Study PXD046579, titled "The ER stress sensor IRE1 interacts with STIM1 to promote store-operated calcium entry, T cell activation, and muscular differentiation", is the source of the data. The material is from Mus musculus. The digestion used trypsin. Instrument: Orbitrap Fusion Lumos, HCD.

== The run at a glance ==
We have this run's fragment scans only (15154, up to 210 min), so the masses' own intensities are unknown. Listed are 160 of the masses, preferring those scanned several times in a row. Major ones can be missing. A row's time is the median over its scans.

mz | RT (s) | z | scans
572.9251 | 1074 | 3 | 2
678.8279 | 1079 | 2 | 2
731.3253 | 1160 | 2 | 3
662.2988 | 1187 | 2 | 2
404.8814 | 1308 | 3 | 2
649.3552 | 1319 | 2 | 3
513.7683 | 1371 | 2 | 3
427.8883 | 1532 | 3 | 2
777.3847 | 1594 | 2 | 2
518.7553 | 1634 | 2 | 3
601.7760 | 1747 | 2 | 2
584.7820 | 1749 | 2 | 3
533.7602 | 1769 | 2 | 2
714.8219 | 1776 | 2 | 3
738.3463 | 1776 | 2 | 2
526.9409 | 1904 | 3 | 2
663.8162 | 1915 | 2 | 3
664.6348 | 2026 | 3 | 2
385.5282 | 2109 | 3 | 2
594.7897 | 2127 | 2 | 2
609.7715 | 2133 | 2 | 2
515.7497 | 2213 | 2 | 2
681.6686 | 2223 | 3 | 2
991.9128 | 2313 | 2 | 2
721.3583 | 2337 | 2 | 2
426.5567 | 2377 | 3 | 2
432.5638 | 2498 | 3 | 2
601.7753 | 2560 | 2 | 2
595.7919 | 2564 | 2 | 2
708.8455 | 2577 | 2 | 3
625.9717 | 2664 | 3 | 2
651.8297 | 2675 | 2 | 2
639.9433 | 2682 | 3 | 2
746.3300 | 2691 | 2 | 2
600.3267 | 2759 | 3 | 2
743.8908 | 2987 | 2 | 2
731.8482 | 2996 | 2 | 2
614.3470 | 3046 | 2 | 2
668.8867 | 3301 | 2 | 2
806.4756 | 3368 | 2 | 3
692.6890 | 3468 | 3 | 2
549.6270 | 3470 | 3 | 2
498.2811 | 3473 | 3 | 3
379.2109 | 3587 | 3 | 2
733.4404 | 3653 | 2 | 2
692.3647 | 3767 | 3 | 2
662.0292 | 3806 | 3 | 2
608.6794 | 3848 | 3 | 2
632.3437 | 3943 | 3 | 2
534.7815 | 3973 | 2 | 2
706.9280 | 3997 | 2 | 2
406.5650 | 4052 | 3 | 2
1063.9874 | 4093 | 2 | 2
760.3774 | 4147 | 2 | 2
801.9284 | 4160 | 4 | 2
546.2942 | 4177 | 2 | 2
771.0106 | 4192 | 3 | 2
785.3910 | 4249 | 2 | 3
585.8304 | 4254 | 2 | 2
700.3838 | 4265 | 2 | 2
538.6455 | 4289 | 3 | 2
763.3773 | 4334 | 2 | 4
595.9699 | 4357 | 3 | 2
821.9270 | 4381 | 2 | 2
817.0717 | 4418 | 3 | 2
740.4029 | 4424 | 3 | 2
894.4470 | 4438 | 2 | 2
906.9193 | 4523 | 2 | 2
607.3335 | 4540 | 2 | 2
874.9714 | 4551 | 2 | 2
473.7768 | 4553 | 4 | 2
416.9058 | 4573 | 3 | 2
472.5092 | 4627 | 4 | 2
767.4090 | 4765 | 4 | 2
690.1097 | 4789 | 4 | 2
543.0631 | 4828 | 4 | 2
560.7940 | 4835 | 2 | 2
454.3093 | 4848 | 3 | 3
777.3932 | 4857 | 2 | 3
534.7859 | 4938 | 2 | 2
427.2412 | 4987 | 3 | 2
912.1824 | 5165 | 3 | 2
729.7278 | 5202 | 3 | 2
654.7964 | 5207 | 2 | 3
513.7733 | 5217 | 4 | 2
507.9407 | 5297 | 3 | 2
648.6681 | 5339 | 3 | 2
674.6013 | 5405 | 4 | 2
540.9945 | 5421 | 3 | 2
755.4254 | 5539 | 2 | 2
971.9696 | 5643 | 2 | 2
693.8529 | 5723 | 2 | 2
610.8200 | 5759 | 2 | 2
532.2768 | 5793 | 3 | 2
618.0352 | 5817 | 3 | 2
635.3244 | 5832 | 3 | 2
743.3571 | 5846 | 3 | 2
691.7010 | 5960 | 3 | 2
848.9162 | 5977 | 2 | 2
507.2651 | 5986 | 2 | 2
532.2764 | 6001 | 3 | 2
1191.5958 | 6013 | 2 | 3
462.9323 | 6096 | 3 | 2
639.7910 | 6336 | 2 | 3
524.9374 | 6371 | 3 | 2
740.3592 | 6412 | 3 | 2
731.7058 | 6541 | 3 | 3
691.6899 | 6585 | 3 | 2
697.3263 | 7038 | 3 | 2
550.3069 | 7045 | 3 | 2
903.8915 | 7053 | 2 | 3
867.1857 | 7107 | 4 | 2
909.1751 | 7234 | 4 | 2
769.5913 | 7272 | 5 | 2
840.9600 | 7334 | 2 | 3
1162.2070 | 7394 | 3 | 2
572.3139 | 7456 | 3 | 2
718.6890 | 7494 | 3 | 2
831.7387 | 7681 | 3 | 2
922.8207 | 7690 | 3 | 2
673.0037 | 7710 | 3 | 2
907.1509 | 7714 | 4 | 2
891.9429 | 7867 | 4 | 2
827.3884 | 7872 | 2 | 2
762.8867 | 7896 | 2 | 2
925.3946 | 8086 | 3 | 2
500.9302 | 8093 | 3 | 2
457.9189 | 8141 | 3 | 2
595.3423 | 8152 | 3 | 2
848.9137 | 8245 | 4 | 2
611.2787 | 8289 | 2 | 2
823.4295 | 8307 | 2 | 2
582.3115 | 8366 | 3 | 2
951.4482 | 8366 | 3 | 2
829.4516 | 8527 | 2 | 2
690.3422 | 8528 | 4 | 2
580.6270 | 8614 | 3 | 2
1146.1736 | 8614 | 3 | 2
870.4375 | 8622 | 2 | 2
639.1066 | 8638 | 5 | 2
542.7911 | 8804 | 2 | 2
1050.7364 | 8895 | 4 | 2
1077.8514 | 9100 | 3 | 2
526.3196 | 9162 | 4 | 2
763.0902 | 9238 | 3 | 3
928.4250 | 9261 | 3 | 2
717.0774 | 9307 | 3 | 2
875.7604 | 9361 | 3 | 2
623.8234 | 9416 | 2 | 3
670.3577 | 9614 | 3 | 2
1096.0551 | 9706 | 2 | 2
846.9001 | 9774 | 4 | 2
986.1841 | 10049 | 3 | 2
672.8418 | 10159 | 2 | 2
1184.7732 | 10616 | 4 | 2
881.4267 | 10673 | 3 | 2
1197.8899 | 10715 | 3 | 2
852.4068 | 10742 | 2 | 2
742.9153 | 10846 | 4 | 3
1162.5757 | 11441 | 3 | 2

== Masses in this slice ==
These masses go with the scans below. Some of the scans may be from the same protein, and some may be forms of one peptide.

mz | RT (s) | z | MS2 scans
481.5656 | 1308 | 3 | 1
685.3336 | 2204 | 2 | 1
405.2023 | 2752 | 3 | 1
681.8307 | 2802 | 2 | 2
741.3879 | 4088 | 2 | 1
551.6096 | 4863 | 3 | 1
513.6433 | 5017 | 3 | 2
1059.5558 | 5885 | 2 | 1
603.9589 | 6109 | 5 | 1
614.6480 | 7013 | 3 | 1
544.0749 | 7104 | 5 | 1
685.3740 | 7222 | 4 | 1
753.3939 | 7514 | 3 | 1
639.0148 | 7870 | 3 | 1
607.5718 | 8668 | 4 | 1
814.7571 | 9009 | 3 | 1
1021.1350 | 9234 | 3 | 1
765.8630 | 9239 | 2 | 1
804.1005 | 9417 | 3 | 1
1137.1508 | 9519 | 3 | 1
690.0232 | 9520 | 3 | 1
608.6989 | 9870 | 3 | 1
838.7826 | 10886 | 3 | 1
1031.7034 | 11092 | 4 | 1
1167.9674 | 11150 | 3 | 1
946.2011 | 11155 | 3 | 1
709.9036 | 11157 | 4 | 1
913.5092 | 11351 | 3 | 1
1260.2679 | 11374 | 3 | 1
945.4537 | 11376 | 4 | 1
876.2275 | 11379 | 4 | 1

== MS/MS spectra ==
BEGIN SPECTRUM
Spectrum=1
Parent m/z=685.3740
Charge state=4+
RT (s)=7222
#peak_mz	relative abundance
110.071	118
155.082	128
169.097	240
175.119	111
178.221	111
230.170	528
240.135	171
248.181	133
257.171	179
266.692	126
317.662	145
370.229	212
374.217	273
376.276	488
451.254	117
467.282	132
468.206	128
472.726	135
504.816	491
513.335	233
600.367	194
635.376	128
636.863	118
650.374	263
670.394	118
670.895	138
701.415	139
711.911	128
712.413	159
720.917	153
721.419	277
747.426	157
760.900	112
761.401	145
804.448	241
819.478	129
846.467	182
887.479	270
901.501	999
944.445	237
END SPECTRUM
Annotation: {"y1": 376.276, "y2": 513.335, "y2^2": 257.171, "y3": 600.367, "y4": 701.415, "y6": 887.479, "b2-18": 370.229, "b6-98^2": 504.816, "b9-98^2": 670.394, "b10-98^2": 720.917, "b10-18^2": 760.900, "H immonium": 110.071, "tag ion": 230.170, "b9-98^2+i": 670.895, "b10-18^2+i": 761.401}
Top candidate: (tmt)-GTK(tmt)PPS(ph)PYATITVGETSHK(tmt) (prob. 50%); alternatively (tmt)-GT(ph)K(tmt)PPSPYATITVGETSHK(tmt) (prob. 40%)
These differ only in where the modification sits.
Source protein: Extended synaptotagmin-1 (Esyt1, Q3U7R1)

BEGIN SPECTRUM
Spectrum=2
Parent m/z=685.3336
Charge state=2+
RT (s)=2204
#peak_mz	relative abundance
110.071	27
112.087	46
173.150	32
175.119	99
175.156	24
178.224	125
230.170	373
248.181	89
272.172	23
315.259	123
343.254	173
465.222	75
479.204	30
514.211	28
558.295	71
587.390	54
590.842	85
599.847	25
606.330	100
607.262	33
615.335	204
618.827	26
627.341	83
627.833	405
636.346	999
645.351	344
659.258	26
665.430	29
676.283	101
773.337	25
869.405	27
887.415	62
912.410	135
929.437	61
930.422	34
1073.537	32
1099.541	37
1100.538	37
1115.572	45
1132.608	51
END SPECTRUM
Annotation: {"y1": 175.119, "y4": 479.204, "y5": 607.262, "y8^2": 514.211, "b1": 343.254, "y6-98": 676.283, "y8-98": 929.437, "y8-98^2": 465.222, "b4-98": 665.430, "a1": 315.259, "precursor-98^2": 636.346, "R-17 immonium": 112.087, "tag ion": 230.170}
Top candidate: (tmt)-IPRS(ph)QGC(cam)SR (prob. 99%)
Source protein: CLIP-associating protein 2 (Clasp2, Q8BRT1) (or a close relative)

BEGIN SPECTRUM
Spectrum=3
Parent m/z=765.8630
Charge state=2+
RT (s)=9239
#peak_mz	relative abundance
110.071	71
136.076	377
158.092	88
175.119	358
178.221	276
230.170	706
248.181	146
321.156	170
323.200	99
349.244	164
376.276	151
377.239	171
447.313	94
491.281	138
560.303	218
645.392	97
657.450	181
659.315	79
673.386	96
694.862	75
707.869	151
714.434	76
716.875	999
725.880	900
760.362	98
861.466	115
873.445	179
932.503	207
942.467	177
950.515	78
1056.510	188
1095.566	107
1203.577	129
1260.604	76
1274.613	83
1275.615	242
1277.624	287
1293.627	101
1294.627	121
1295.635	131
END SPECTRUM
Annotation: {"y1": 175.119, "y5": 659.315, "y6": 760.362, "y7": 873.445, "b1": 377.239, "b2": 491.281, "y1-17": 158.092, "y2-17": 321.156, "y8-98": 942.467, "y9-98": 1056.510, "b3-98": 560.303, "b4-98": 673.386, "b6-98": 861.466, "b7-98": 932.503, "b8-98": 1095.566, "a1": 349.244, "precursor-98^2": 716.875, "Y immonium": 136.076, "tag ion": 230.170}
Top candidate: (tmt)-FNS(ph)ITSAYYR (prob. 99%)
Source protein: Ras-related protein Rab-12 (Rab12, P35283)

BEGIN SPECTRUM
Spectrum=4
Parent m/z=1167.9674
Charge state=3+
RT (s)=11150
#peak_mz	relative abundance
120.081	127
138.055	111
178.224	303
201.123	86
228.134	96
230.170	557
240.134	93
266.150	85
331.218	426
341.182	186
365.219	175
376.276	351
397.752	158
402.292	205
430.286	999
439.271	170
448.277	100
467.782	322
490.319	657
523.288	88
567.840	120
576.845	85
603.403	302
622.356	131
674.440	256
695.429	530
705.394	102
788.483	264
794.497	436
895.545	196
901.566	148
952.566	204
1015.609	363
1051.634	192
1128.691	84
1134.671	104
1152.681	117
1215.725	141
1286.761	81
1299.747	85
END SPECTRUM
Annotation: {"y1": 376.276, "y2": 490.319, "y3": 603.403, "y4": 674.440, "y5": 788.483, "y6": 901.566, "y7": 1015.609, "y8": 1128.691, "y9": 1215.725, "y10": 1286.761, "b1": 331.218, "b2": 430.286, "b5": 695.429, "b6": 794.497, "b7": 895.545, "b8": 952.566, "b9": 1051.634, "b10": 1152.681, "b11": 1299.747, "b10-18": 1134.671, "a2": 402.292, "int VT": 201.123, "int IN": 228.134, "int PPA": 266.150, "int VPPA": 365.219, "int PPAVTG": 523.288, "F immonium": 120.081, "tag ion": 230.170}
Top candidate: (tmt)-TVPPAVTGVTFLSGGQSEEEASINLNAINK(tmt) (prob. 99%)
Source protein: Fructose-bisphosphate aldolase A (Aldoa, P05064)

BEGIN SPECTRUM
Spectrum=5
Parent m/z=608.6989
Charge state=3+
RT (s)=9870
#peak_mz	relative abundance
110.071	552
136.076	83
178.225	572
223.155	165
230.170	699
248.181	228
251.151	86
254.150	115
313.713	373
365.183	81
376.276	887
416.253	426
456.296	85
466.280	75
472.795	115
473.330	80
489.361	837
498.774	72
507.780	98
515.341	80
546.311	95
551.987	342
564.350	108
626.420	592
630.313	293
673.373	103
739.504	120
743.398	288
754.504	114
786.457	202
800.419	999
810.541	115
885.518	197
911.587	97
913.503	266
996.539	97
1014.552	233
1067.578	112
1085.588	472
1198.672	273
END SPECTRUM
Annotation: {"y1": 376.276, "y2": 489.361, "y3": 626.420, "y3^2": 313.713, "y4": 739.504, "b8": 1085.588, "b9": 1198.672, "b8-18": 1067.578, "H immonium": 110.071, "tag ion": 230.170}
Top candidate: (ac)-VRSGK(tmt)NGDLHLK(tmt) (prob. 90%)
Source protein: Gypsy retrotransposon integrase-like protein 1 (Gin1, Q8K259)

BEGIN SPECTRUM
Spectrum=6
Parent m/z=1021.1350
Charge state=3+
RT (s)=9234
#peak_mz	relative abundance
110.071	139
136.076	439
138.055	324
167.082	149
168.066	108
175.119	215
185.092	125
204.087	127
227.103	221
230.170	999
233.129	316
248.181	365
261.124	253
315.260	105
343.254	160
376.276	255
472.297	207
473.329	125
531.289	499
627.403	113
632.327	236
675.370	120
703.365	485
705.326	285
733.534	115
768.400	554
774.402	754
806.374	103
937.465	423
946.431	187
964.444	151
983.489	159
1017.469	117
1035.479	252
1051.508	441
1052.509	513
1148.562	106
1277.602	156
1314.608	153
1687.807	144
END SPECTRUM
Annotation: {"y1": 175.119, "y5": 531.289, "b1": 343.254, "b2": 472.297, "b3": 632.327, "b4": 703.365, "b5": 774.402, "b6": 937.465, "b7": 1051.508, "b8": 1148.562, "b9": 1277.602, "y8-98": 768.400, "y10-98": 983.489, "a1": 315.260, "a4": 675.370, "int PS-18": 167.082, "int PS": 185.092, "int PE": 227.103, "int PY-28": 233.129, "int PY": 261.124, "Y immonium": 136.076, "tag ion": 230.170, "b7+i": 1052.509}
Top candidate: (tmt)-IEC(cam)AAYNPEPYLSNESQPAS(ph)PSTAR (prob. 98%)
Source protein: Rho guanine nucleotide exchange factor 10 (Arhgef10, Q8C033)

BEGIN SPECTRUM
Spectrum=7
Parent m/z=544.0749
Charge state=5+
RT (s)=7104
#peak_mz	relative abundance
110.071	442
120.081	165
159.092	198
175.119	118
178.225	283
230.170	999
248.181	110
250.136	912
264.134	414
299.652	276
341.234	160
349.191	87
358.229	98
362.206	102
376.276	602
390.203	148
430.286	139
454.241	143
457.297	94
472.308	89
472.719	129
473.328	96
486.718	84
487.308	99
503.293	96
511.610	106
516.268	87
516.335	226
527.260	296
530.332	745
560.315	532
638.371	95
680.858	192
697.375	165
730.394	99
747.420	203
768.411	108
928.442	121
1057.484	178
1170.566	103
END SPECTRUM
Annotation: {"y1": 175.119, "y5": 503.293, "y6": 560.315, "y7": 697.375, "y7^2": 349.191, "y8": 768.411, "y9": 928.442, "y10": 1057.484, "y11": 1170.566, "b1": 390.203, "b2": 527.260, "b2^2": 264.134, "b3^2": 299.652, "b7^2": 680.858, "b7^3": 454.241, "b8^3": 516.268, "a1": 362.206, "int EK(tmt)": 487.308, "H immonium": 110.071, "F immonium": 120.081, "W immonium": 159.092, "tag ion": 230.170}
Top candidate: (tmt)-C(cam)HAFEK(tmt)EWIEC(cam)AHGIGGTR (prob. 99%)
Source protein: NADH dehydrogenase [ubiquinone] iron-sulfur protein 5 (Ndufs5, Q99LY9)

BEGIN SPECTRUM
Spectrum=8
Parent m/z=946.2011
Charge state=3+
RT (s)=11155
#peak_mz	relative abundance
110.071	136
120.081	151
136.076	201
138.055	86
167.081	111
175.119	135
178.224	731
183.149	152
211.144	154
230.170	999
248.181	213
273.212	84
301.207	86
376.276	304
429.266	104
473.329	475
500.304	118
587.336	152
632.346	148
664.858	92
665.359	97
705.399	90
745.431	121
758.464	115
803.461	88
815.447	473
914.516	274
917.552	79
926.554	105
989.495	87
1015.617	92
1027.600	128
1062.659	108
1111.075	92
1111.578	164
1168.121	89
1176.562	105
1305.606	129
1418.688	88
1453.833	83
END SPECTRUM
Annotation: {"y1": 376.276, "y4": 705.399, "y5": 1062.659, "y8": 1453.833, "b1": 301.207, "b3": 429.266, "b4": 500.304, "b5": 587.336, "b7": 815.447, "b8": 914.516, "b9": 1027.600, "a1": 273.212, "Y immonium": 136.076, "tag ion": 230.170}
Top candidate: (tmt)-AGAASLDVIQEVEYVK(tmt)EEAK(tmt) (prob. 99%)
Source protein: Probable ATP-dependent RNA helicase DDX41 (Ddx41, Q91VN6)

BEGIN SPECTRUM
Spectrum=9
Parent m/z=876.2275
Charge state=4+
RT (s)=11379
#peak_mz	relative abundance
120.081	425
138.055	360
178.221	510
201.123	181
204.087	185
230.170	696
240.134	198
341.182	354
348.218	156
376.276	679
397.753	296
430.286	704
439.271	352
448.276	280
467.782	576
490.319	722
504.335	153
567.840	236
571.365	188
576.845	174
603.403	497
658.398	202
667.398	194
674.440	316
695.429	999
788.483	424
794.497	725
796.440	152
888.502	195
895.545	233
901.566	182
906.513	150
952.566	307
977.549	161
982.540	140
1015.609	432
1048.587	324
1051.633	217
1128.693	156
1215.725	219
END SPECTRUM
The same neutral mass as scan 4, in a different charge state, but 4 min later. Shared peaks include scan 4's y2, y3, y4, y5, y6, y7, y8 and y9.
Annotation: {"y1": 376.276, "y2": 490.319, "y3": 603.403, "y4": 674.440, "y5": 788.483, "y6": 901.566, "y7": 1015.609, "y8": 1128.693, "y9": 1215.725, "b2": 430.286, "b5": 695.429, "b6": 794.497, "b7": 895.545, "b8": 952.566, "b9": 1051.633, "int VT": 201.123, "F immonium": 120.081, "tag ion": 230.170}
Top candidate: (tmt)-TVPPAVTGVTFLSGGQSEEEASINLNAINK(tmt) (prob. 99%)
Source protein: Fructose-bisphosphate aldolase A (Aldoa, P05064)

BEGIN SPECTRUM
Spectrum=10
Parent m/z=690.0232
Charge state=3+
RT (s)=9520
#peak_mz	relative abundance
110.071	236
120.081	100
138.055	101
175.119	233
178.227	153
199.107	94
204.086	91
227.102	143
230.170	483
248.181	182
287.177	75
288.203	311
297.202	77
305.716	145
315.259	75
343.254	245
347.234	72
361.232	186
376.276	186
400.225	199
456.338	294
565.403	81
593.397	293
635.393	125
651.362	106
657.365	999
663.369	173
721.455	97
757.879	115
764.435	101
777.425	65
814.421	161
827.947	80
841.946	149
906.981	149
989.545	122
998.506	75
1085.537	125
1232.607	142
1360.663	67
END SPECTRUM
Annotation: {"y1": 175.119, "y2": 288.203, "y4^2": 287.177, "y6^2": 400.225, "b1": 343.254, "b2": 456.338, "b3": 593.397, "b3^2": 297.202, "b4": 721.455, "b4^2": 361.232, "y12-98^2": 757.879, "y13-98^2": 814.421, "b11-98^2": 777.425, "b12-98^2": 841.946, "a1": 315.259, "a3": 565.403, "precursor-98^3": 657.365, "int PE-28": 199.107, "int PE": 227.102, "H immonium": 110.071, "F immonium": 120.081, "tag ion": 230.170}
Top candidate: (tmt)-LLHQFSFS(ph)PEREIR (prob. 80%); alternatively (tmt)-LLHQFS(ph)FSPEREIR (prob. 15%)
These differ only in where the modification sits.
Source protein: Anaphase-promoting complex subunit 2 (Anapc2, Q8BZQ7)

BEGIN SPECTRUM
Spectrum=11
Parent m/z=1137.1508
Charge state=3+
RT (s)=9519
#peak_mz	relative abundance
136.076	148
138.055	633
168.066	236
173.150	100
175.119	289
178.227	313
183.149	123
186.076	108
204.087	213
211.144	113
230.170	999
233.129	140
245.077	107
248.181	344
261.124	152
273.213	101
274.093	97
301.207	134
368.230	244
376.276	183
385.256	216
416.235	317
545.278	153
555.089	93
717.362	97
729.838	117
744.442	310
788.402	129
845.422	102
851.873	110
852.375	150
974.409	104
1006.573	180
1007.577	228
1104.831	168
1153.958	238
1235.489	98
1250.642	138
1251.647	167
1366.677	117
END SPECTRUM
Annotation: {"y1": 175.119, "y3": 385.256, "y6": 744.442, "y8": 1006.573, "y10": 1250.642, "b1": 301.207, "b2": 416.235, "b3": 545.278, "b5": 717.362, "b6": 788.402, "b7": 845.422, "y3-17": 368.230, "b13-98^2": 729.838, "b15-98^2": 851.873, "a1": 273.213, "Y immonium": 136.076, "tag ion": 230.170, "b15-98^2+i": 852.375, "y8+i": 1007.577, "y10+i": 1251.647}
Top candidate: (tmt)-ADEATAGGS(ph)RSEDEDEDDEDYVPYVPLR (prob. 45%); alternatively (tmt)-ADEATAGGSRS(ph)EDEDEDDEDYVPYVPLR (prob. 45%)
These differ only in where the modification sits.
Source protein: Probable ATP-dependent RNA helicase DDX41 (Ddx41, Q91VN6)

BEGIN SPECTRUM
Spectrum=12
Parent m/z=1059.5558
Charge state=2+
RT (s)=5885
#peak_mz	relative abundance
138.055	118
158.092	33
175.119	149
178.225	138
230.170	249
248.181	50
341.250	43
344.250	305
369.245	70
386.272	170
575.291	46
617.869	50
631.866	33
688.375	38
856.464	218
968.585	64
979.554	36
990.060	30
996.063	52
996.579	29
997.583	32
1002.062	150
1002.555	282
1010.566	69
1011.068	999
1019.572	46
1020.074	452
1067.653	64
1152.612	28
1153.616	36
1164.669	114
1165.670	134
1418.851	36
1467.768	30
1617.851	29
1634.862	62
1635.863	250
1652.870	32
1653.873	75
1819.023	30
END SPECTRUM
Annotation: {"y1": 175.119, "y6": 575.291, "y7": 688.375, "y9": 856.464, "b1": 386.272, "b9": 996.579, "y1-17": 158.092, "y13-98": 1152.612, "y19-98": 1634.862, "b9-17": 979.554, "b11-98": 1164.669, "a9": 968.585, "precursor-98^2": 1010.566, "tag ion": 230.170, "b9+i": 997.583, "y13-98+i": 1153.616, "b11-98+i": 1165.670}
Top candidate: (tmt)-RPAGGSLGAVS(ph)PALSGGQAR (prob. 90%)
Source protein: Ras-related protein Rab-12 (Rab12, P35283)

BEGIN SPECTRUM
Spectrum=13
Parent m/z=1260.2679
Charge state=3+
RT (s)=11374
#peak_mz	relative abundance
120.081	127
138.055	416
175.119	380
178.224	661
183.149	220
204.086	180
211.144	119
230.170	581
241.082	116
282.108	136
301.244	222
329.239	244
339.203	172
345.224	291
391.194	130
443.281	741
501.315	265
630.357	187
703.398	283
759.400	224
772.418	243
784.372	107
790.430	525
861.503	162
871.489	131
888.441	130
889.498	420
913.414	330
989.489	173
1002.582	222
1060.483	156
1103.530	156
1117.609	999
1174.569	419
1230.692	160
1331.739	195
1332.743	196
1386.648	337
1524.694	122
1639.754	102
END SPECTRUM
Annotation: {"y1": 175.119, "y3": 345.224, "y5": 501.315, "y6": 630.357, "y7": 759.400, "y8": 888.441, "y9": 989.489, "y10": 1103.530, "y11": 1174.569, "y13": 1386.648, "b1": 329.239, "b2": 443.281, "b4": 703.398, "b5": 790.430, "b6": 889.498, "b7": 1002.582, "b8": 1117.609, "b9": 1230.692, "b10": 1331.739, "y16-98": 1639.754, "b5-18": 772.418, "b6-18": 871.489, "a1": 301.244, "a6": 861.503, "int PL-28": 183.149, "int PL": 211.144, "int PLQ": 339.203, "tag ion": 230.170, "b10+i": 1332.743}
Top candidate: (tmt)-VNPYSVIDITPLQEDQPSS(ph)PDANTEEEGVGLR (prob. 80%); alternatively (tmt)-VNPYSVIDITPLQEDQPS(ph)SPDANTEEEGVGLR (prob. 15%)
These differ only in where the modification sits.
Source protein: Rho guanine nucleotide exchange factor 10 (Arhgef10, Q8C033)

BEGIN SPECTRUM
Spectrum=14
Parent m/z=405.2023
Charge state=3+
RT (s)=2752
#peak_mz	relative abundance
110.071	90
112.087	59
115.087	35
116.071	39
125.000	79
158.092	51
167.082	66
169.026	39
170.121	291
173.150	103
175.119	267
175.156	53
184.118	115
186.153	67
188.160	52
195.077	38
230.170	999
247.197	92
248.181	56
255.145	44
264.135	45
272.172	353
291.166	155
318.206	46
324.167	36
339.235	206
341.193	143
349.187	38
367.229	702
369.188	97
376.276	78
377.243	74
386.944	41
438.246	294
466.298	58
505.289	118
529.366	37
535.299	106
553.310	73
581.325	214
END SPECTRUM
Annotation: {"y1": 175.119, "y2": 272.172, "b1": 367.229, "b1^2": 184.118, "b2": 466.298, "b3": 581.325, "b3^2": 291.166, "y1-17": 158.092, "y2-17": 255.145, "y3-98": 341.193, "y4-98": 438.246, "y5-98": 535.299, "a1": 339.235, "H immonium": 110.071, "R-17 immonium": 112.087, "tag ion": 230.170}
Top candidate: (tmt)-HVDPPS(ph)PR (prob. 99%)
Source protein: Spermatogenesis-associated protein 6 (Spata6, Q3U6K5)

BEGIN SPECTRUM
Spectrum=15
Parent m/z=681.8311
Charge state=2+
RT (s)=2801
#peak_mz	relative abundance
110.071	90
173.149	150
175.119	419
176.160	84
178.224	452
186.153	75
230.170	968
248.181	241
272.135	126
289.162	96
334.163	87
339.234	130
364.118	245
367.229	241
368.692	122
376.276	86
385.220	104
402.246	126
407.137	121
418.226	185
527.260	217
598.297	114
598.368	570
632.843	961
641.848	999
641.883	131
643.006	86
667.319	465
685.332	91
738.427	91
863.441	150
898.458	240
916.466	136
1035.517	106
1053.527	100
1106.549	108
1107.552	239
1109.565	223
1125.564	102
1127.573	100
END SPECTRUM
Annotation: {"y1": 175.119, "y2": 289.162, "y3": 402.246, "y5": 598.368, "b1": 367.229, "b2": 527.260, "b3": 598.297, "y2-17": 272.135, "y3-17": 385.220, "y7-98": 738.427, "y8-98": 898.458, "b4-98": 667.319, "b4-98^2": 334.163, "b6-98": 863.441, "a1": 339.234, "precursor-98^2": 632.843, "H immonium": 110.071, "tag ion": 230.170}
Top candidate: (tmt)-HC(cam)AS(ph)PVLNR (prob. 99%)
Source protein: Spermatogenesis-associated protein 6 (Spata6, Q3U6K5)

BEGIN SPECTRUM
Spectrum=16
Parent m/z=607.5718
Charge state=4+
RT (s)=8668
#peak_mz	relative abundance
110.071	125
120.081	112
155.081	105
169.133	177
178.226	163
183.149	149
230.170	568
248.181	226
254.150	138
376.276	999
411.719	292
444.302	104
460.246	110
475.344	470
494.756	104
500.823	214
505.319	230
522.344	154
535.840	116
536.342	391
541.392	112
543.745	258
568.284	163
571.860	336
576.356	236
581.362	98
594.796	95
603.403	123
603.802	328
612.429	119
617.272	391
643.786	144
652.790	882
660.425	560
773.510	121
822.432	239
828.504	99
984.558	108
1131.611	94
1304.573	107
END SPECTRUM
Annotation: {"y1": 376.276, "y2": 475.344, "y3": 603.403, "y4": 660.425, "y5": 773.510, "b2": 444.302, "b3": 581.362, "b9^2": 617.272, "b10": 1304.573, "b10^2": 652.790, "y8-17^2": 505.319, "b6-98": 822.432, "b6-98^2": 411.719, "b7-98^2": 460.246, "b8-18^2": 543.745, "b9-98^2": 568.284, "b10-98^2": 603.802, "b10-18^2": 643.786, "int GP": 155.081, "int PVG": 254.150, "H immonium": 110.071, "tag ion": 230.170}
Top candidate: (tmt)-LTHGDS(ph)PSEAPVGPLGQVK(tmt) (prob. 99%)
Source protein: Extended synaptotagmin-1 (Esyt1, Q3U7R1)

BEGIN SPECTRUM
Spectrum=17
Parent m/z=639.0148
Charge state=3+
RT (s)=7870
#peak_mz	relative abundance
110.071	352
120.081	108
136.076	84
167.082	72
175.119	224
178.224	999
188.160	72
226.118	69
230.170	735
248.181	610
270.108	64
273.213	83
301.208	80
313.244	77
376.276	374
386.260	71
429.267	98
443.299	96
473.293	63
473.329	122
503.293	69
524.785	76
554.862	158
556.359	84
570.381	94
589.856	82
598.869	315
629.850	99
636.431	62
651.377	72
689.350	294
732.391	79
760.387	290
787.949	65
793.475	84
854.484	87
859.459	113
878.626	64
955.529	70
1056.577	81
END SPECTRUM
Annotation: {"y1": 175.119, "y4": 503.293, "y7": 854.484, "y8": 955.529, "y9": 1056.577, "b4": 689.350, "b5": 760.387, "b6": 859.459, "a5": 732.391, "H immonium": 110.071, "tag ion": 230.170}
Top candidate: (tmt)-VC(cam)AEAVTTTLHQVTR (prob. 99%)
Source protein: Anaphase-promoting complex subunit 2 (Anapc2, Q8BZQ7)

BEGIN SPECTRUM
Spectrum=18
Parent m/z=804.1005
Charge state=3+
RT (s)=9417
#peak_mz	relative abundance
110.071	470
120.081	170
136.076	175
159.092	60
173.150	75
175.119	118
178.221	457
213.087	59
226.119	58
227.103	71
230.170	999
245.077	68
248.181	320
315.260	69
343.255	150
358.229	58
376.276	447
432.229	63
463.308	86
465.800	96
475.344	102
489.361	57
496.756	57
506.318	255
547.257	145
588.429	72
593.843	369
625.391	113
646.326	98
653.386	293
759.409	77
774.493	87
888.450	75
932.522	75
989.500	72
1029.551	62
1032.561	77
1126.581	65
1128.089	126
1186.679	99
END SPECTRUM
Annotation: {"y1": 376.276, "y2": 475.344, "y3": 588.429, "y5": 774.493, "y6^2": 465.800, "y14^2": 932.522, "b2": 432.229, "b3": 547.257, "b4": 646.326, "b5": 759.409, "b6": 888.450, "b7": 989.500, "Y immonium": 136.076, "tag ion": 230.170}
Top candidate: (tmt)-SDDVIETVYNDRGEIVK(tmt) (prob. 99%)
Source protein: Rho guanine nucleotide exchange factor 10 (Arhgef10, Q8C033)

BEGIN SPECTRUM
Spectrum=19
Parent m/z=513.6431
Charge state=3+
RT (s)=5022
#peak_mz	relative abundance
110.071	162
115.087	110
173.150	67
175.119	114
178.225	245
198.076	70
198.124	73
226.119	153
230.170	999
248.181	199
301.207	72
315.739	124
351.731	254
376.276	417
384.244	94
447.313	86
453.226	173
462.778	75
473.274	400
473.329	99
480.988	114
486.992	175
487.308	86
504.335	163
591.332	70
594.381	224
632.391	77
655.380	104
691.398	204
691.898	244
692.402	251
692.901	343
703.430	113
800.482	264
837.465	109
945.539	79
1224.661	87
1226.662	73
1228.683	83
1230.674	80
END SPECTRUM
Annotation: {"y1": 376.276, "y2": 447.313, "y3": 594.381, "y6": 837.465, "b2^2": 351.731, "b5": 945.539, "b5^2": 473.274, "y4-18": 691.398, "tag ion": 230.170}
Top candidate: (tmt)-K(tmt)DGADFAK(tmt) (prob. 99%)
Source protein: Fructose-bisphosphate aldolase A (Aldoa, P05064) (or a close relative)

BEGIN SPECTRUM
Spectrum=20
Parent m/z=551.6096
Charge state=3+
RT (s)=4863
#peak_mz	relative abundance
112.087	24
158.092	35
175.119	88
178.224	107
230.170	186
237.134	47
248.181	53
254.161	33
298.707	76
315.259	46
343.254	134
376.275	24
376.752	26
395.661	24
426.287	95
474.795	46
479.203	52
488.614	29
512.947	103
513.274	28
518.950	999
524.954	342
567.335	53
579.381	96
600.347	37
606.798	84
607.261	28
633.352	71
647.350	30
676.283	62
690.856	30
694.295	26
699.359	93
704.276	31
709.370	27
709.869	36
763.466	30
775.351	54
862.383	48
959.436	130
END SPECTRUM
Annotation: {"y1": 175.119, "y4": 479.203, "y5": 607.261, "b1": 343.254, "b3^2": 298.707, "y1-17": 158.092, "y6-98": 676.283, "y7-98": 775.351, "y8-98": 862.383, "y9-98": 959.436, "y11-98^2": 606.798, "b3-17": 579.381, "b5-17": 763.466, "b7-98^2": 474.795, "b9-98^2": 567.335, "b10-98^2": 647.350, "a1": 315.259, "precursor-98^3": 518.950, "int PR": 254.161, "R-17 immonium": 112.087, "tag ion": 230.170}
Top candidate: (tmt)-IPRPSVS(ph)QGC(cam)SR (prob. 85%); alternatively (tmt)-IPRPS(ph)VSQGC(cam)SR (prob. 10%)
These differ only in where the modification sits.
Source protein: CLIP-associating protein 2 (Clasp2, Q8BRT1)

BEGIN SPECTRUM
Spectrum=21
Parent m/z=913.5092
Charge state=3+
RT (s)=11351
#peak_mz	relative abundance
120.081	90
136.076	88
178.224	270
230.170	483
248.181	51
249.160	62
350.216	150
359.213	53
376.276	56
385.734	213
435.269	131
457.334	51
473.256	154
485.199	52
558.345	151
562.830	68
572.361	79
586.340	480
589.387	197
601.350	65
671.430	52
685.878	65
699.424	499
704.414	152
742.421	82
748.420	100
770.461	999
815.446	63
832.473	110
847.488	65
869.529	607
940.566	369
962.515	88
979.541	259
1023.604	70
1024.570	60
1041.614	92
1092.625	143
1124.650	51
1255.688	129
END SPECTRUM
Annotation: {"y3": 589.387, "y4": 704.414, "y5": 832.473, "y6": 979.541, "y7": 1092.625, "y8": 1255.688, "b1": 359.213, "b2": 473.256, "b3": 586.340, "b4": 699.424, "b5": 770.461, "b6": 869.529, "b7": 940.566, "b8": 1041.614, "y3-17": 572.361, "y5-17": 815.446, "y6-17": 962.515, "b8-18": 1023.604, "b9-18": 1124.650, "a3": 558.345, "a4": 671.430, "int K(tmt)V": 457.334, "int QDK(tmt)": 601.350, "int FQDK(tmt)": 748.420, "F immonium": 120.081, "Y immonium": 136.076, "tag ion": 230.170}
Top candidate: (tmt)-ENIIAVATTNNLYIFQDK(tmt)VN (prob. 99%)
Source protein: Serine/threonine-protein phosphatase 2A 55 kDa regulatory subunit B alpha isoform (Ppp2r2a, Q6P1F6)

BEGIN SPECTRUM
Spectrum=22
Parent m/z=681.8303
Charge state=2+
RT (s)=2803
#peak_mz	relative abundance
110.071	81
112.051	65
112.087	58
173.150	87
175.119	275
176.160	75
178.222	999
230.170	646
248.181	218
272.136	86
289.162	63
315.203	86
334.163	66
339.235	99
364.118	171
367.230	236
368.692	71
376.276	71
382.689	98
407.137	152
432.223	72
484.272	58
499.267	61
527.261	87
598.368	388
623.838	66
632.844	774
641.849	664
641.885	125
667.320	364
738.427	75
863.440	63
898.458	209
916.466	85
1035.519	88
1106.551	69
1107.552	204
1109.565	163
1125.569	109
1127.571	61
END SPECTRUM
The same precursor as scan 15 and at about the same time. Recurring here: scan 15's b1, b2, y1, y2 and y5.
Annotation: {"y1": 175.119, "y2": 289.162, "y5": 598.368, "b1": 367.230, "b2": 527.261, "y2-17": 272.136, "y7-98": 738.427, "y8-98": 898.458, "b4-98": 667.320, "b4-98^2": 334.163, "b5-98^2": 382.689, "b6-98": 863.440, "b6-98^2": 432.223, "a1": 339.235, "a2": 499.267, "precursor-98^2": 632.844, "H immonium": 110.071, "R-17 immonium": 112.087, "tag ion": 230.170}
Top candidate: (tmt)-HC(cam)AS(ph)PVLNR (prob. 99%)
Source protein: Spermatogenesis-associated protein 6 (Spata6, Q3U6K5)

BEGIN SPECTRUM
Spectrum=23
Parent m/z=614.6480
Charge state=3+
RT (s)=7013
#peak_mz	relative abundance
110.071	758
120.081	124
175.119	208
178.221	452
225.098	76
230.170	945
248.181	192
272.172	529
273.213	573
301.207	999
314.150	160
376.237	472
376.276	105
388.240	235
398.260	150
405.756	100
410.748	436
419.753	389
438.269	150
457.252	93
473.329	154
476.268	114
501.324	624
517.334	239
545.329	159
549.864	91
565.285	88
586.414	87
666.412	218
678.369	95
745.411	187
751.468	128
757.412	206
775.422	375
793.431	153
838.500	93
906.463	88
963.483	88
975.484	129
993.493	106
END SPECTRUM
Annotation: {"y1": 175.119, "y2": 272.172, "b1": 301.207, "b2": 388.240, "b3": 501.324, "b5": 751.468, "b5^2": 376.237, "b6": 838.500, "b6^2": 419.753, "y5-98": 565.285, "y6-98": 678.369, "y7-98": 775.422, "y8-98": 906.463, "y9-98": 993.493, "b6-18^2": 410.748, "b7-18^2": 476.268, "a1": 273.213, "a3": 473.329, "int HS": 225.098, "H immonium": 110.071, "tag ion": 230.170}
Top candidate: (tmt)-ASLLHSMPLHSS(ph)PR (prob. 85%); alternatively (tmt)-ASLLHSMPLHS(ph)SPR (prob. 15%)
These differ only in where the modification sits.
Source protein: CLIP-associating protein 2 (Clasp2, Q8BRT1)

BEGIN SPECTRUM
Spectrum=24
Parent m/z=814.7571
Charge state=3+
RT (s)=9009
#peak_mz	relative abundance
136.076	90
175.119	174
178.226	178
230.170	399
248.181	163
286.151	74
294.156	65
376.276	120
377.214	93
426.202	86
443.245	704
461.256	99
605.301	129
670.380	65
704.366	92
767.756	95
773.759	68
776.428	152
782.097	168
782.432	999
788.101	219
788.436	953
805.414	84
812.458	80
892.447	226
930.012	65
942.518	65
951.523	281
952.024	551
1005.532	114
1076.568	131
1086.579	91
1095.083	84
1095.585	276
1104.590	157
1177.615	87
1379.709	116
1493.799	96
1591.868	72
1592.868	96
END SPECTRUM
Annotation: {"y1": 175.119, "y6": 605.301, "y7": 704.366, "y8": 805.414, "y9": 892.447, "y10": 1005.532, "y11": 1076.568, "y12": 1177.615, "y14": 1379.709, "y16": 1591.868, "y19^2": 951.523, "b6^2": 426.202, "y2-17": 286.151, "y19-18^2": 942.518, "b3-98": 443.245, "b6-98^2": 377.214, "b12-98^2": 670.380, "precursor-98^3": 782.097, "tag ion": 230.170, "y19^2+i": 952.024, "y16+i": 1592.868}
Top candidate: (tmt)-SGS(ph)PGRVLTTTALSTVSSGAQR (prob. 85%); alternatively (tmt)-S(ph)GSPGRVLTTTALSTVSSGAQR (prob. 10%)
These differ only in where the modification sits.
Source protein: CLIP-associating protein 2 (Clasp2, Q8BRT1)

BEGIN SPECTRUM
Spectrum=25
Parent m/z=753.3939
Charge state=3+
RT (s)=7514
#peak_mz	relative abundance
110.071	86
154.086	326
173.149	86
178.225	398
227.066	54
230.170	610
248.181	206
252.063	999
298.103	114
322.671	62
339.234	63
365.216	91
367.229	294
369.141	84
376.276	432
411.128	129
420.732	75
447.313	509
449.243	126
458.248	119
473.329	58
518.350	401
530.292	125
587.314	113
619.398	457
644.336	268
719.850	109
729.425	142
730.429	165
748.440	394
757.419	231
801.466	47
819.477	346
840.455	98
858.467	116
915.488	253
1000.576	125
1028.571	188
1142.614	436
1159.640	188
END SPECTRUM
Annotation: {"y1": 376.276, "y2": 447.313, "y3": 518.350, "y4": 619.398, "tag ion": 230.170}
Top candidate: (tmt)-S(ph)VADELRAMSRNTAAK(tmt) (prob. 50%); alternatively (tmt)-SVADELRAMS(ph)RNTAAK(tmt) (prob. 15%); alternatively (tmt)-SVADELRAMSRNT(ph)AAK(tmt) (prob. 5%); alternatively none of these (prob. 30%)
These differ only in where the modification sits.
Source protein: Probable ribonuclease ZC3H12C (Zc3h12c, Q5DTV4), if the peptide is right

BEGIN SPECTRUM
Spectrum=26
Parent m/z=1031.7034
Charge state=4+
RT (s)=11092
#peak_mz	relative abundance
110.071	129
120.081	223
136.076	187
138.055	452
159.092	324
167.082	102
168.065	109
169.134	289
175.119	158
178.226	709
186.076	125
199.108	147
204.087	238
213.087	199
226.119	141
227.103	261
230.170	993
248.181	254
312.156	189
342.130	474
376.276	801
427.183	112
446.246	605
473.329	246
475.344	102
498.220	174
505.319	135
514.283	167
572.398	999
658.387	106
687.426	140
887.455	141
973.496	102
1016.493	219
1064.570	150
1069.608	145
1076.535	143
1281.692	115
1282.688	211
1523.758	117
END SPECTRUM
Annotation: {"y1": 376.276, "y2": 475.344, "y3": 572.398, "y4": 687.426, "y8": 1069.608, "y10": 1281.692, "b2": 446.246, "b6": 887.455, "b7": 1016.493, "int VPD": 312.156, "int PED": 342.130, "int DPVD": 427.183, "int PVDAD": 498.220, "W immonium": 159.092, "tag ion": 230.170}
Top candidate: (tmt)-TDPAC(cam)LETGQDS(ph)EDDSGEPEDWVPDPVDADPVK(tmt) (prob. 30%); alternatively (tmt)-TDPAC(cam)LET(ph)GQDSEDDSGEPEDWVPDPVDADPVK(tmt) (prob. 30%); alternatively (tmt)-TDPAC(cam)LETGQDSEDDS(ph)GEPEDWVPDPVDADPVK(tmt) (prob. 25%)
These differ only in where the modification sits.
Source protein: Anaphase-promoting complex subunit 2 (Anapc2, Q8BZQ7)

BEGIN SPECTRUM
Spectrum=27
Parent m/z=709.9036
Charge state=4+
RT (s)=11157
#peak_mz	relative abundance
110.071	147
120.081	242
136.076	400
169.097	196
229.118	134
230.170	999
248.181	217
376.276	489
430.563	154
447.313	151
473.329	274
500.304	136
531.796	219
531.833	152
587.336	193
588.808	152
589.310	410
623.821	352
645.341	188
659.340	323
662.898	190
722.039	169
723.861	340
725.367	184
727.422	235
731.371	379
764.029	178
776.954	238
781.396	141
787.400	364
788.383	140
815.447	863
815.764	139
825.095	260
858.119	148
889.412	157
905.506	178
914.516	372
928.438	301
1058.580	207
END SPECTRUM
The same neutral mass as scan 8, in a different charge state and at about the same time. The peaks in common include that scan's b4, b5, b7, b8 and y1.
Annotation: {"y1": 376.276, "y2": 447.313, "y5^2": 531.833, "y7^2": 662.898, "y8^2": 727.422, "y9^2": 776.954, "y11^2": 905.506, "b4": 500.304, "b5": 587.336, "b7": 815.447, "b8": 914.516, "Y immonium": 136.076, "tag ion": 230.170}
Top candidate: (tmt)-AGAASLDVIQEVEYVK(tmt)EEAK(tmt) (prob. 99%)
Source protein: Probable ATP-dependent RNA helicase DDX41 (Ddx41, Q91VN6)

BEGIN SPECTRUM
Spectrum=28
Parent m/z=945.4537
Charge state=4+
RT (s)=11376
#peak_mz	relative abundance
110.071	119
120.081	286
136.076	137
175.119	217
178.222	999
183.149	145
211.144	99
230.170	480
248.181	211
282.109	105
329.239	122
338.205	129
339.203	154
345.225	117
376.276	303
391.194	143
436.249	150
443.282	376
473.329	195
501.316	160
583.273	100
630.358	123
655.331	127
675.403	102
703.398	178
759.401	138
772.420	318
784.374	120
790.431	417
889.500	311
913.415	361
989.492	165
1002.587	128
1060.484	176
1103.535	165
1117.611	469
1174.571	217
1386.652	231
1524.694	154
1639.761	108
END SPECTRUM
Annotation: {"y1": 175.119, "y3": 345.225, "y5": 501.316, "y6": 630.358, "y7": 759.401, "y9": 989.492, "y10": 1103.535, "y11": 1174.571, "y13": 1386.652, "b1": 329.239, "b2": 443.282, "b4": 703.398, "b5": 790.431, "b6": 889.500, "b7": 1002.587, "b8": 1117.611, "y16-18": 1639.761, "b5-18": 772.420, "a4": 675.403, "int PL-28": 183.149, "int PL": 211.144, "int PLQ": 339.203, "int PLQED": 583.273, "Y immonium": 136.076, "tag ion": 230.170}
Top candidate: (tmt)-VNPYSVIDIT(ph)PLQEDQPSSPDANTEEEGVGLR (prob. 50%); alternatively (tmt)-VNPYSVIDITPLQEDQPSS(ph)PDANTEEEGVGLR (prob. 40%); alternatively (tmt)-VNPYSVIDITPLQEDQPS(ph)SPDANTEEEGVGLR (prob. 10%)
These differ only in where the modification sits.
Source protein: Rho guanine nucleotide exchange factor 10 (Arhgef10, Q8C033)

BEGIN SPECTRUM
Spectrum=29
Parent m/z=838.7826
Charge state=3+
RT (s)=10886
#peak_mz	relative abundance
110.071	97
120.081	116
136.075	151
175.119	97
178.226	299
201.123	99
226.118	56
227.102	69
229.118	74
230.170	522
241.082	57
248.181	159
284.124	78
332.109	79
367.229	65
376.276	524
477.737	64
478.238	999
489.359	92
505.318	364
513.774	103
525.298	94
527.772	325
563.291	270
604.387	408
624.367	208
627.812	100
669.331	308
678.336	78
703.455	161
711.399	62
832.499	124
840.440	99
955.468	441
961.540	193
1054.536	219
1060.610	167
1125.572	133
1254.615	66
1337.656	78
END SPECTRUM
Annotation: {"y1": 376.276, "y2": 505.318, "y3": 604.387, "y4": 703.455, "y5": 832.499, "y6": 961.540, "y7": 1060.610, "b1": 367.229, "b3": 525.298, "b4": 624.367, "b5": 711.399, "b6": 840.440, "b7": 955.468, "b7^2": 478.238, "b8": 1054.536, "b8^2": 527.772, "b9": 1125.572, "b9^2": 563.291, "b10": 1254.615, "b10^2": 627.812, "b11^2": 678.336, "b11-18": 1337.656, "b11-18^2": 669.331, "int TV": 201.123, "int VE": 229.118, "int SED": 332.109, "H immonium": 110.071, "tag ion": 230.170}
Top candidate: (tmt)-HSAVSEDVAETVVEEVVEK(tmt) (prob. 99%)
Source protein: DNA-directed RNA polymerase I subunit RPA43 (Polr1f, Q78WZ7)

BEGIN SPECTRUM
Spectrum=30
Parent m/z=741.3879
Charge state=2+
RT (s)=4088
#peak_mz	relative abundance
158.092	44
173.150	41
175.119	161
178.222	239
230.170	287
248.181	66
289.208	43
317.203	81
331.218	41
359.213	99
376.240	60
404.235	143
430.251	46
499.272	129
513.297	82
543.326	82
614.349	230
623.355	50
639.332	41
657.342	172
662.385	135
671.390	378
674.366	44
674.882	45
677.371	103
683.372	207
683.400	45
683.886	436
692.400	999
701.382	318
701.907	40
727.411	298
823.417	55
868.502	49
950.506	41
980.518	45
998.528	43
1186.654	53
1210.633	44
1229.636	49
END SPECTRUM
Annotation: {"y1": 175.119, "b1": 359.213, "b2": 430.251, "y1-17": 158.092, "y8-17": 868.502, "y10-98^2": 513.297, "b3-98": 499.272, "a1": 331.218, "precursor-98^2": 692.400, "tag ion": 230.170}
Top candidate: (tmt)-EAS(ph)PSRLSVAR (prob. 90%)
Source protein: CLIP-associating protein 2 (Clasp2, Q8BRT1)

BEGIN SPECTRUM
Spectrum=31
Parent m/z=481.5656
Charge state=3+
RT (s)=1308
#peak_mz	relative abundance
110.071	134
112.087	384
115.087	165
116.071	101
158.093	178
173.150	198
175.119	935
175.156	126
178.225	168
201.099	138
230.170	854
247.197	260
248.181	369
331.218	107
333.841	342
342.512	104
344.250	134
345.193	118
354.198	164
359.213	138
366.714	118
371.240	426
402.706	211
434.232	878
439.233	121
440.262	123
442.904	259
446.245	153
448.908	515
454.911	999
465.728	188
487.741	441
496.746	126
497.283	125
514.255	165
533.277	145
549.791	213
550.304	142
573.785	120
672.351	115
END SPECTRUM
Annotation: {"y1": 175.119, "y3": 371.240, "b1": 359.213, "b2": 446.245, "b3": 533.277, "b4^2": 345.193, "b5^2": 402.706, "y1-17": 158.093, "y4-98": 440.262, "b4-17": 672.351, "b7-98^2": 487.741, "a1": 331.218, "precursor-98^3": 448.908, "R-17 immonium": 112.087, "tag ion": 230.170}
Top candidate: (tmt)-ESSRDTS(ph)PVR (prob. 98%)
Source protein: CLIP-associating protein 2 (Clasp2, Q8BRT1)

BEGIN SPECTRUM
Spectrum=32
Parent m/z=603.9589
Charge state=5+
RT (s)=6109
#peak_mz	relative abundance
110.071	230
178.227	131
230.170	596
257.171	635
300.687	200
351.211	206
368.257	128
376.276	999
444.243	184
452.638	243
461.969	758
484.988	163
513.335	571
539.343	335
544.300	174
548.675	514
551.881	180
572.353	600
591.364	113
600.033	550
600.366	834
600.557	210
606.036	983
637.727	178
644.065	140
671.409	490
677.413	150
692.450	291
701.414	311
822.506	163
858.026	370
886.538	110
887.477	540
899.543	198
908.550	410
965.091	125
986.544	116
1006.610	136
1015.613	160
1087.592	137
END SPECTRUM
Annotation: {"y1": 376.276, "y2": 513.335, "y2^2": 257.171, "y3": 600.366, "y3^2": 300.687, "y4": 701.414, "y4^2": 351.211, "y6": 887.477, "y6^2": 444.243, "y7": 986.544, "y8": 1087.592, "y8^2": 544.300, "b4^2": 551.881, "b4^3": 368.257, "b7^2": 692.450, "b7^3": 461.969, "b9^2": 822.506, "b9^3": 548.675, "b10^2": 858.026, "b10^3": 572.353, "b11^2": 908.550, "b11^3": 606.036, "b12^2": 965.091, "b13^2": 1015.613, "b13^3": 677.413, "b11-18^2": 899.543, "b13-18^2": 1006.610, "precursor-17^5": 600.557, "H immonium": 110.071, "tag ion": 230.170}
Top candidate: (tmt)-K(tmt)GTK(tmt)PPSPYATITVGETSHK(tmt) (prob. 99%)
Source protein: Extended synaptotagmin-1 (Esyt1, Q3U7R1)

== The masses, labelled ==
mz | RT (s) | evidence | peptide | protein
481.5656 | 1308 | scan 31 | (tmt)-ESSRDTS(ph)PVR | Clasp2
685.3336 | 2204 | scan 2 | (tmt)-IPRS(ph)QGC(cam)SR | Clasp2 (or a close relative)
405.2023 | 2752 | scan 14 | (tmt)-HVDPPS(ph)PR | Spata6
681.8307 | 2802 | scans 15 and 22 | (tmt)-HC(cam)AS(ph)PVLNR | Spata6
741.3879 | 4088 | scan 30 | (tmt)-EAS(ph)PSRLSVAR | Clasp2
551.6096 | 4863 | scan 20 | (tmt)-IPRPSVS(ph)QGC(cam)SR (site uncertain) | Clasp2
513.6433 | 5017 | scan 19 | (tmt)-K(tmt)DGADFAK(tmt) | Aldoa (or a close relative)
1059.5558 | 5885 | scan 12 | (tmt)-RPAGGSLGAVS(ph)PALSGGQAR | Rab12
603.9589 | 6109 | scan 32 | (tmt)-K(tmt)GTK(tmt)PPSPYATITVGETSHK(tmt) | Esyt1
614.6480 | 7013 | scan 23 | (tmt)-ASLLHSMPLHSS(ph)PR (site uncertain) | Clasp2
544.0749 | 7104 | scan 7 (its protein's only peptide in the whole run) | (tmt)-C(cam)HAFEK(tmt)EWIEC(cam)AHGIGGTR | Ndufs5 (rests on one peptide)
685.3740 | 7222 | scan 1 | (tmt)-GTK(tmt)PPS(ph)PYATITVGETSHK(tmt) (site uncertain) | Esyt1
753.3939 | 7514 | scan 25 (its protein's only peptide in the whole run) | (tmt)-S(ph)VADELRAMSRNTAAK(tmt) (uncertain) | Zc3h12c, if the peptide is right (rests on one peptide)
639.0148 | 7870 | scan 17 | (tmt)-VC(cam)AEAVTTTLHQVTR | Anapc2
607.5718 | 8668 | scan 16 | (tmt)-LTHGDS(ph)PSEAPVGPLGQVK(tmt) | Esyt1
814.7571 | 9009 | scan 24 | (tmt)-SGS(ph)PGRVLTTTALSTVSSGAQR (site uncertain) | Clasp2
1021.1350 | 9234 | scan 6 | (tmt)-IEC(cam)AAYNPEPYLSNESQPAS(ph)PSTAR | Arhgef10
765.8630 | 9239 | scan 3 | (tmt)-FNS(ph)ITSAYYR | Rab12
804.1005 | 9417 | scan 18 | (tmt)-SDDVIETVYNDRGEIVK(tmt) | Arhgef10
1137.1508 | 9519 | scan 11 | (tmt)-ADEATAGGS(ph)RSEDEDEDDEDYVPYVPLR (site uncertain) | Ddx41
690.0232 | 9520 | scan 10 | (tmt)-LLHQFSFS(ph)PEREIR (site uncertain) | Anapc2
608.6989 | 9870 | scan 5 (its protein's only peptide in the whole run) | (ac)-VRSGK(tmt)NGDLHLK(tmt) | Gin1 (rests on one peptide)
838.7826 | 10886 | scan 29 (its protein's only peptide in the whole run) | (tmt)-HSAVSEDVAETVVEEVVEK(tmt) | Polr1f (rests on one peptide)
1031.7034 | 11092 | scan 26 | (tmt)-TDPAC(cam)LETGQDS(ph)EDDSGEPEDWVPDPVDADPVK(tmt) (site uncertain) | Anapc2
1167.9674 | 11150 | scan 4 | (tmt)-TVPPAVTGVTFLSGGQSEEEASINLNAINK(tmt) | Aldoa
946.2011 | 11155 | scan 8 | (tmt)-AGAASLDVIQEVEYVK(tmt)EEAK(tmt) | Ddx41
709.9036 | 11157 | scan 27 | (tmt)-AGAASLDVIQEVEYVK(tmt)EEAK(tmt) | Ddx41
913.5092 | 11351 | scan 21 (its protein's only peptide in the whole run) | (tmt)-ENIIAVATTNNLYIFQDK(tmt)VN | Ppp2r2a (rests on one peptide)
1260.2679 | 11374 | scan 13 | (tmt)-VNPYSVIDITPLQEDQPSS(ph)PDANTEEEGVGLR (site uncertain) | Arhgef10
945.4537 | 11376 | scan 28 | (tmt)-VNPYSVIDIT(ph)PLQEDQPSSPDANTEEEGVGLR (site uncertain) | Arhgef10
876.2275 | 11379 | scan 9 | (tmt)-TVPPAVTGVTFLSGGQSEEEASINLNAINK(tmt) | Aldoa

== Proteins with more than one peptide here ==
- Scans 1, 16 and 32: 3 peptides of Extended synaptotagmin-1 (Esyt1, Q3U7R1). These scans cover residues 801-820 and 946-964 of its 1092 residues.
- Scans 2, 20, 23, 24, 30 and 31: 6 peptides of CLIP-associating protein 2 (Clasp2, Q8BRT1). These scans cover residues 467-488, 502-521, 525-536, 541-550 and 994-1007 of its 1286 residues. 1 of the peptides could also come from a close relative.
- Scans 3 and 12: 2 peptides of Ras-related protein Rab-12 (Rab12, P35283). These scans cover residues 10-29 and 103-112 of its 243 residues.
- Scans 4, 9 and 19: 2 peptides of Fructose-bisphosphate aldolase A (Aldoa, P05064). These scans cover residues 140-147 and 260-289 of its 364 residues. 1 of the peptides could also come from a close relative.
- Scans 6, 13, 18 and 28: 3 peptides of Rho guanine nucleotide exchange factor 10 (Arhgef10, Q8C033). These scans cover residues 90-121, 620-636 and 872-896 of its 1345 residues.
- Scans 8, 11 and 27: 2 peptides of Probable ATP-dependent RNA helicase DDX41 (Ddx41, Q91VN6). These scans cover residues 13-40 and 401-420 of its 622 residues.
- Scans 10, 17 and 26: 3 peptides of Anaphase-promoting complex subunit 2 (Anapc2, Q8BZQ7). These scans cover residues 271-285, 474-506 and 542-555 of its 837 residues.
- Scans 14, 15 and 22: 2 peptides of Spermatogenesis-associated protein 6 (Spata6, Q3U6K5). These scans cover residues 260-267 and 351-359 of its 488 residues.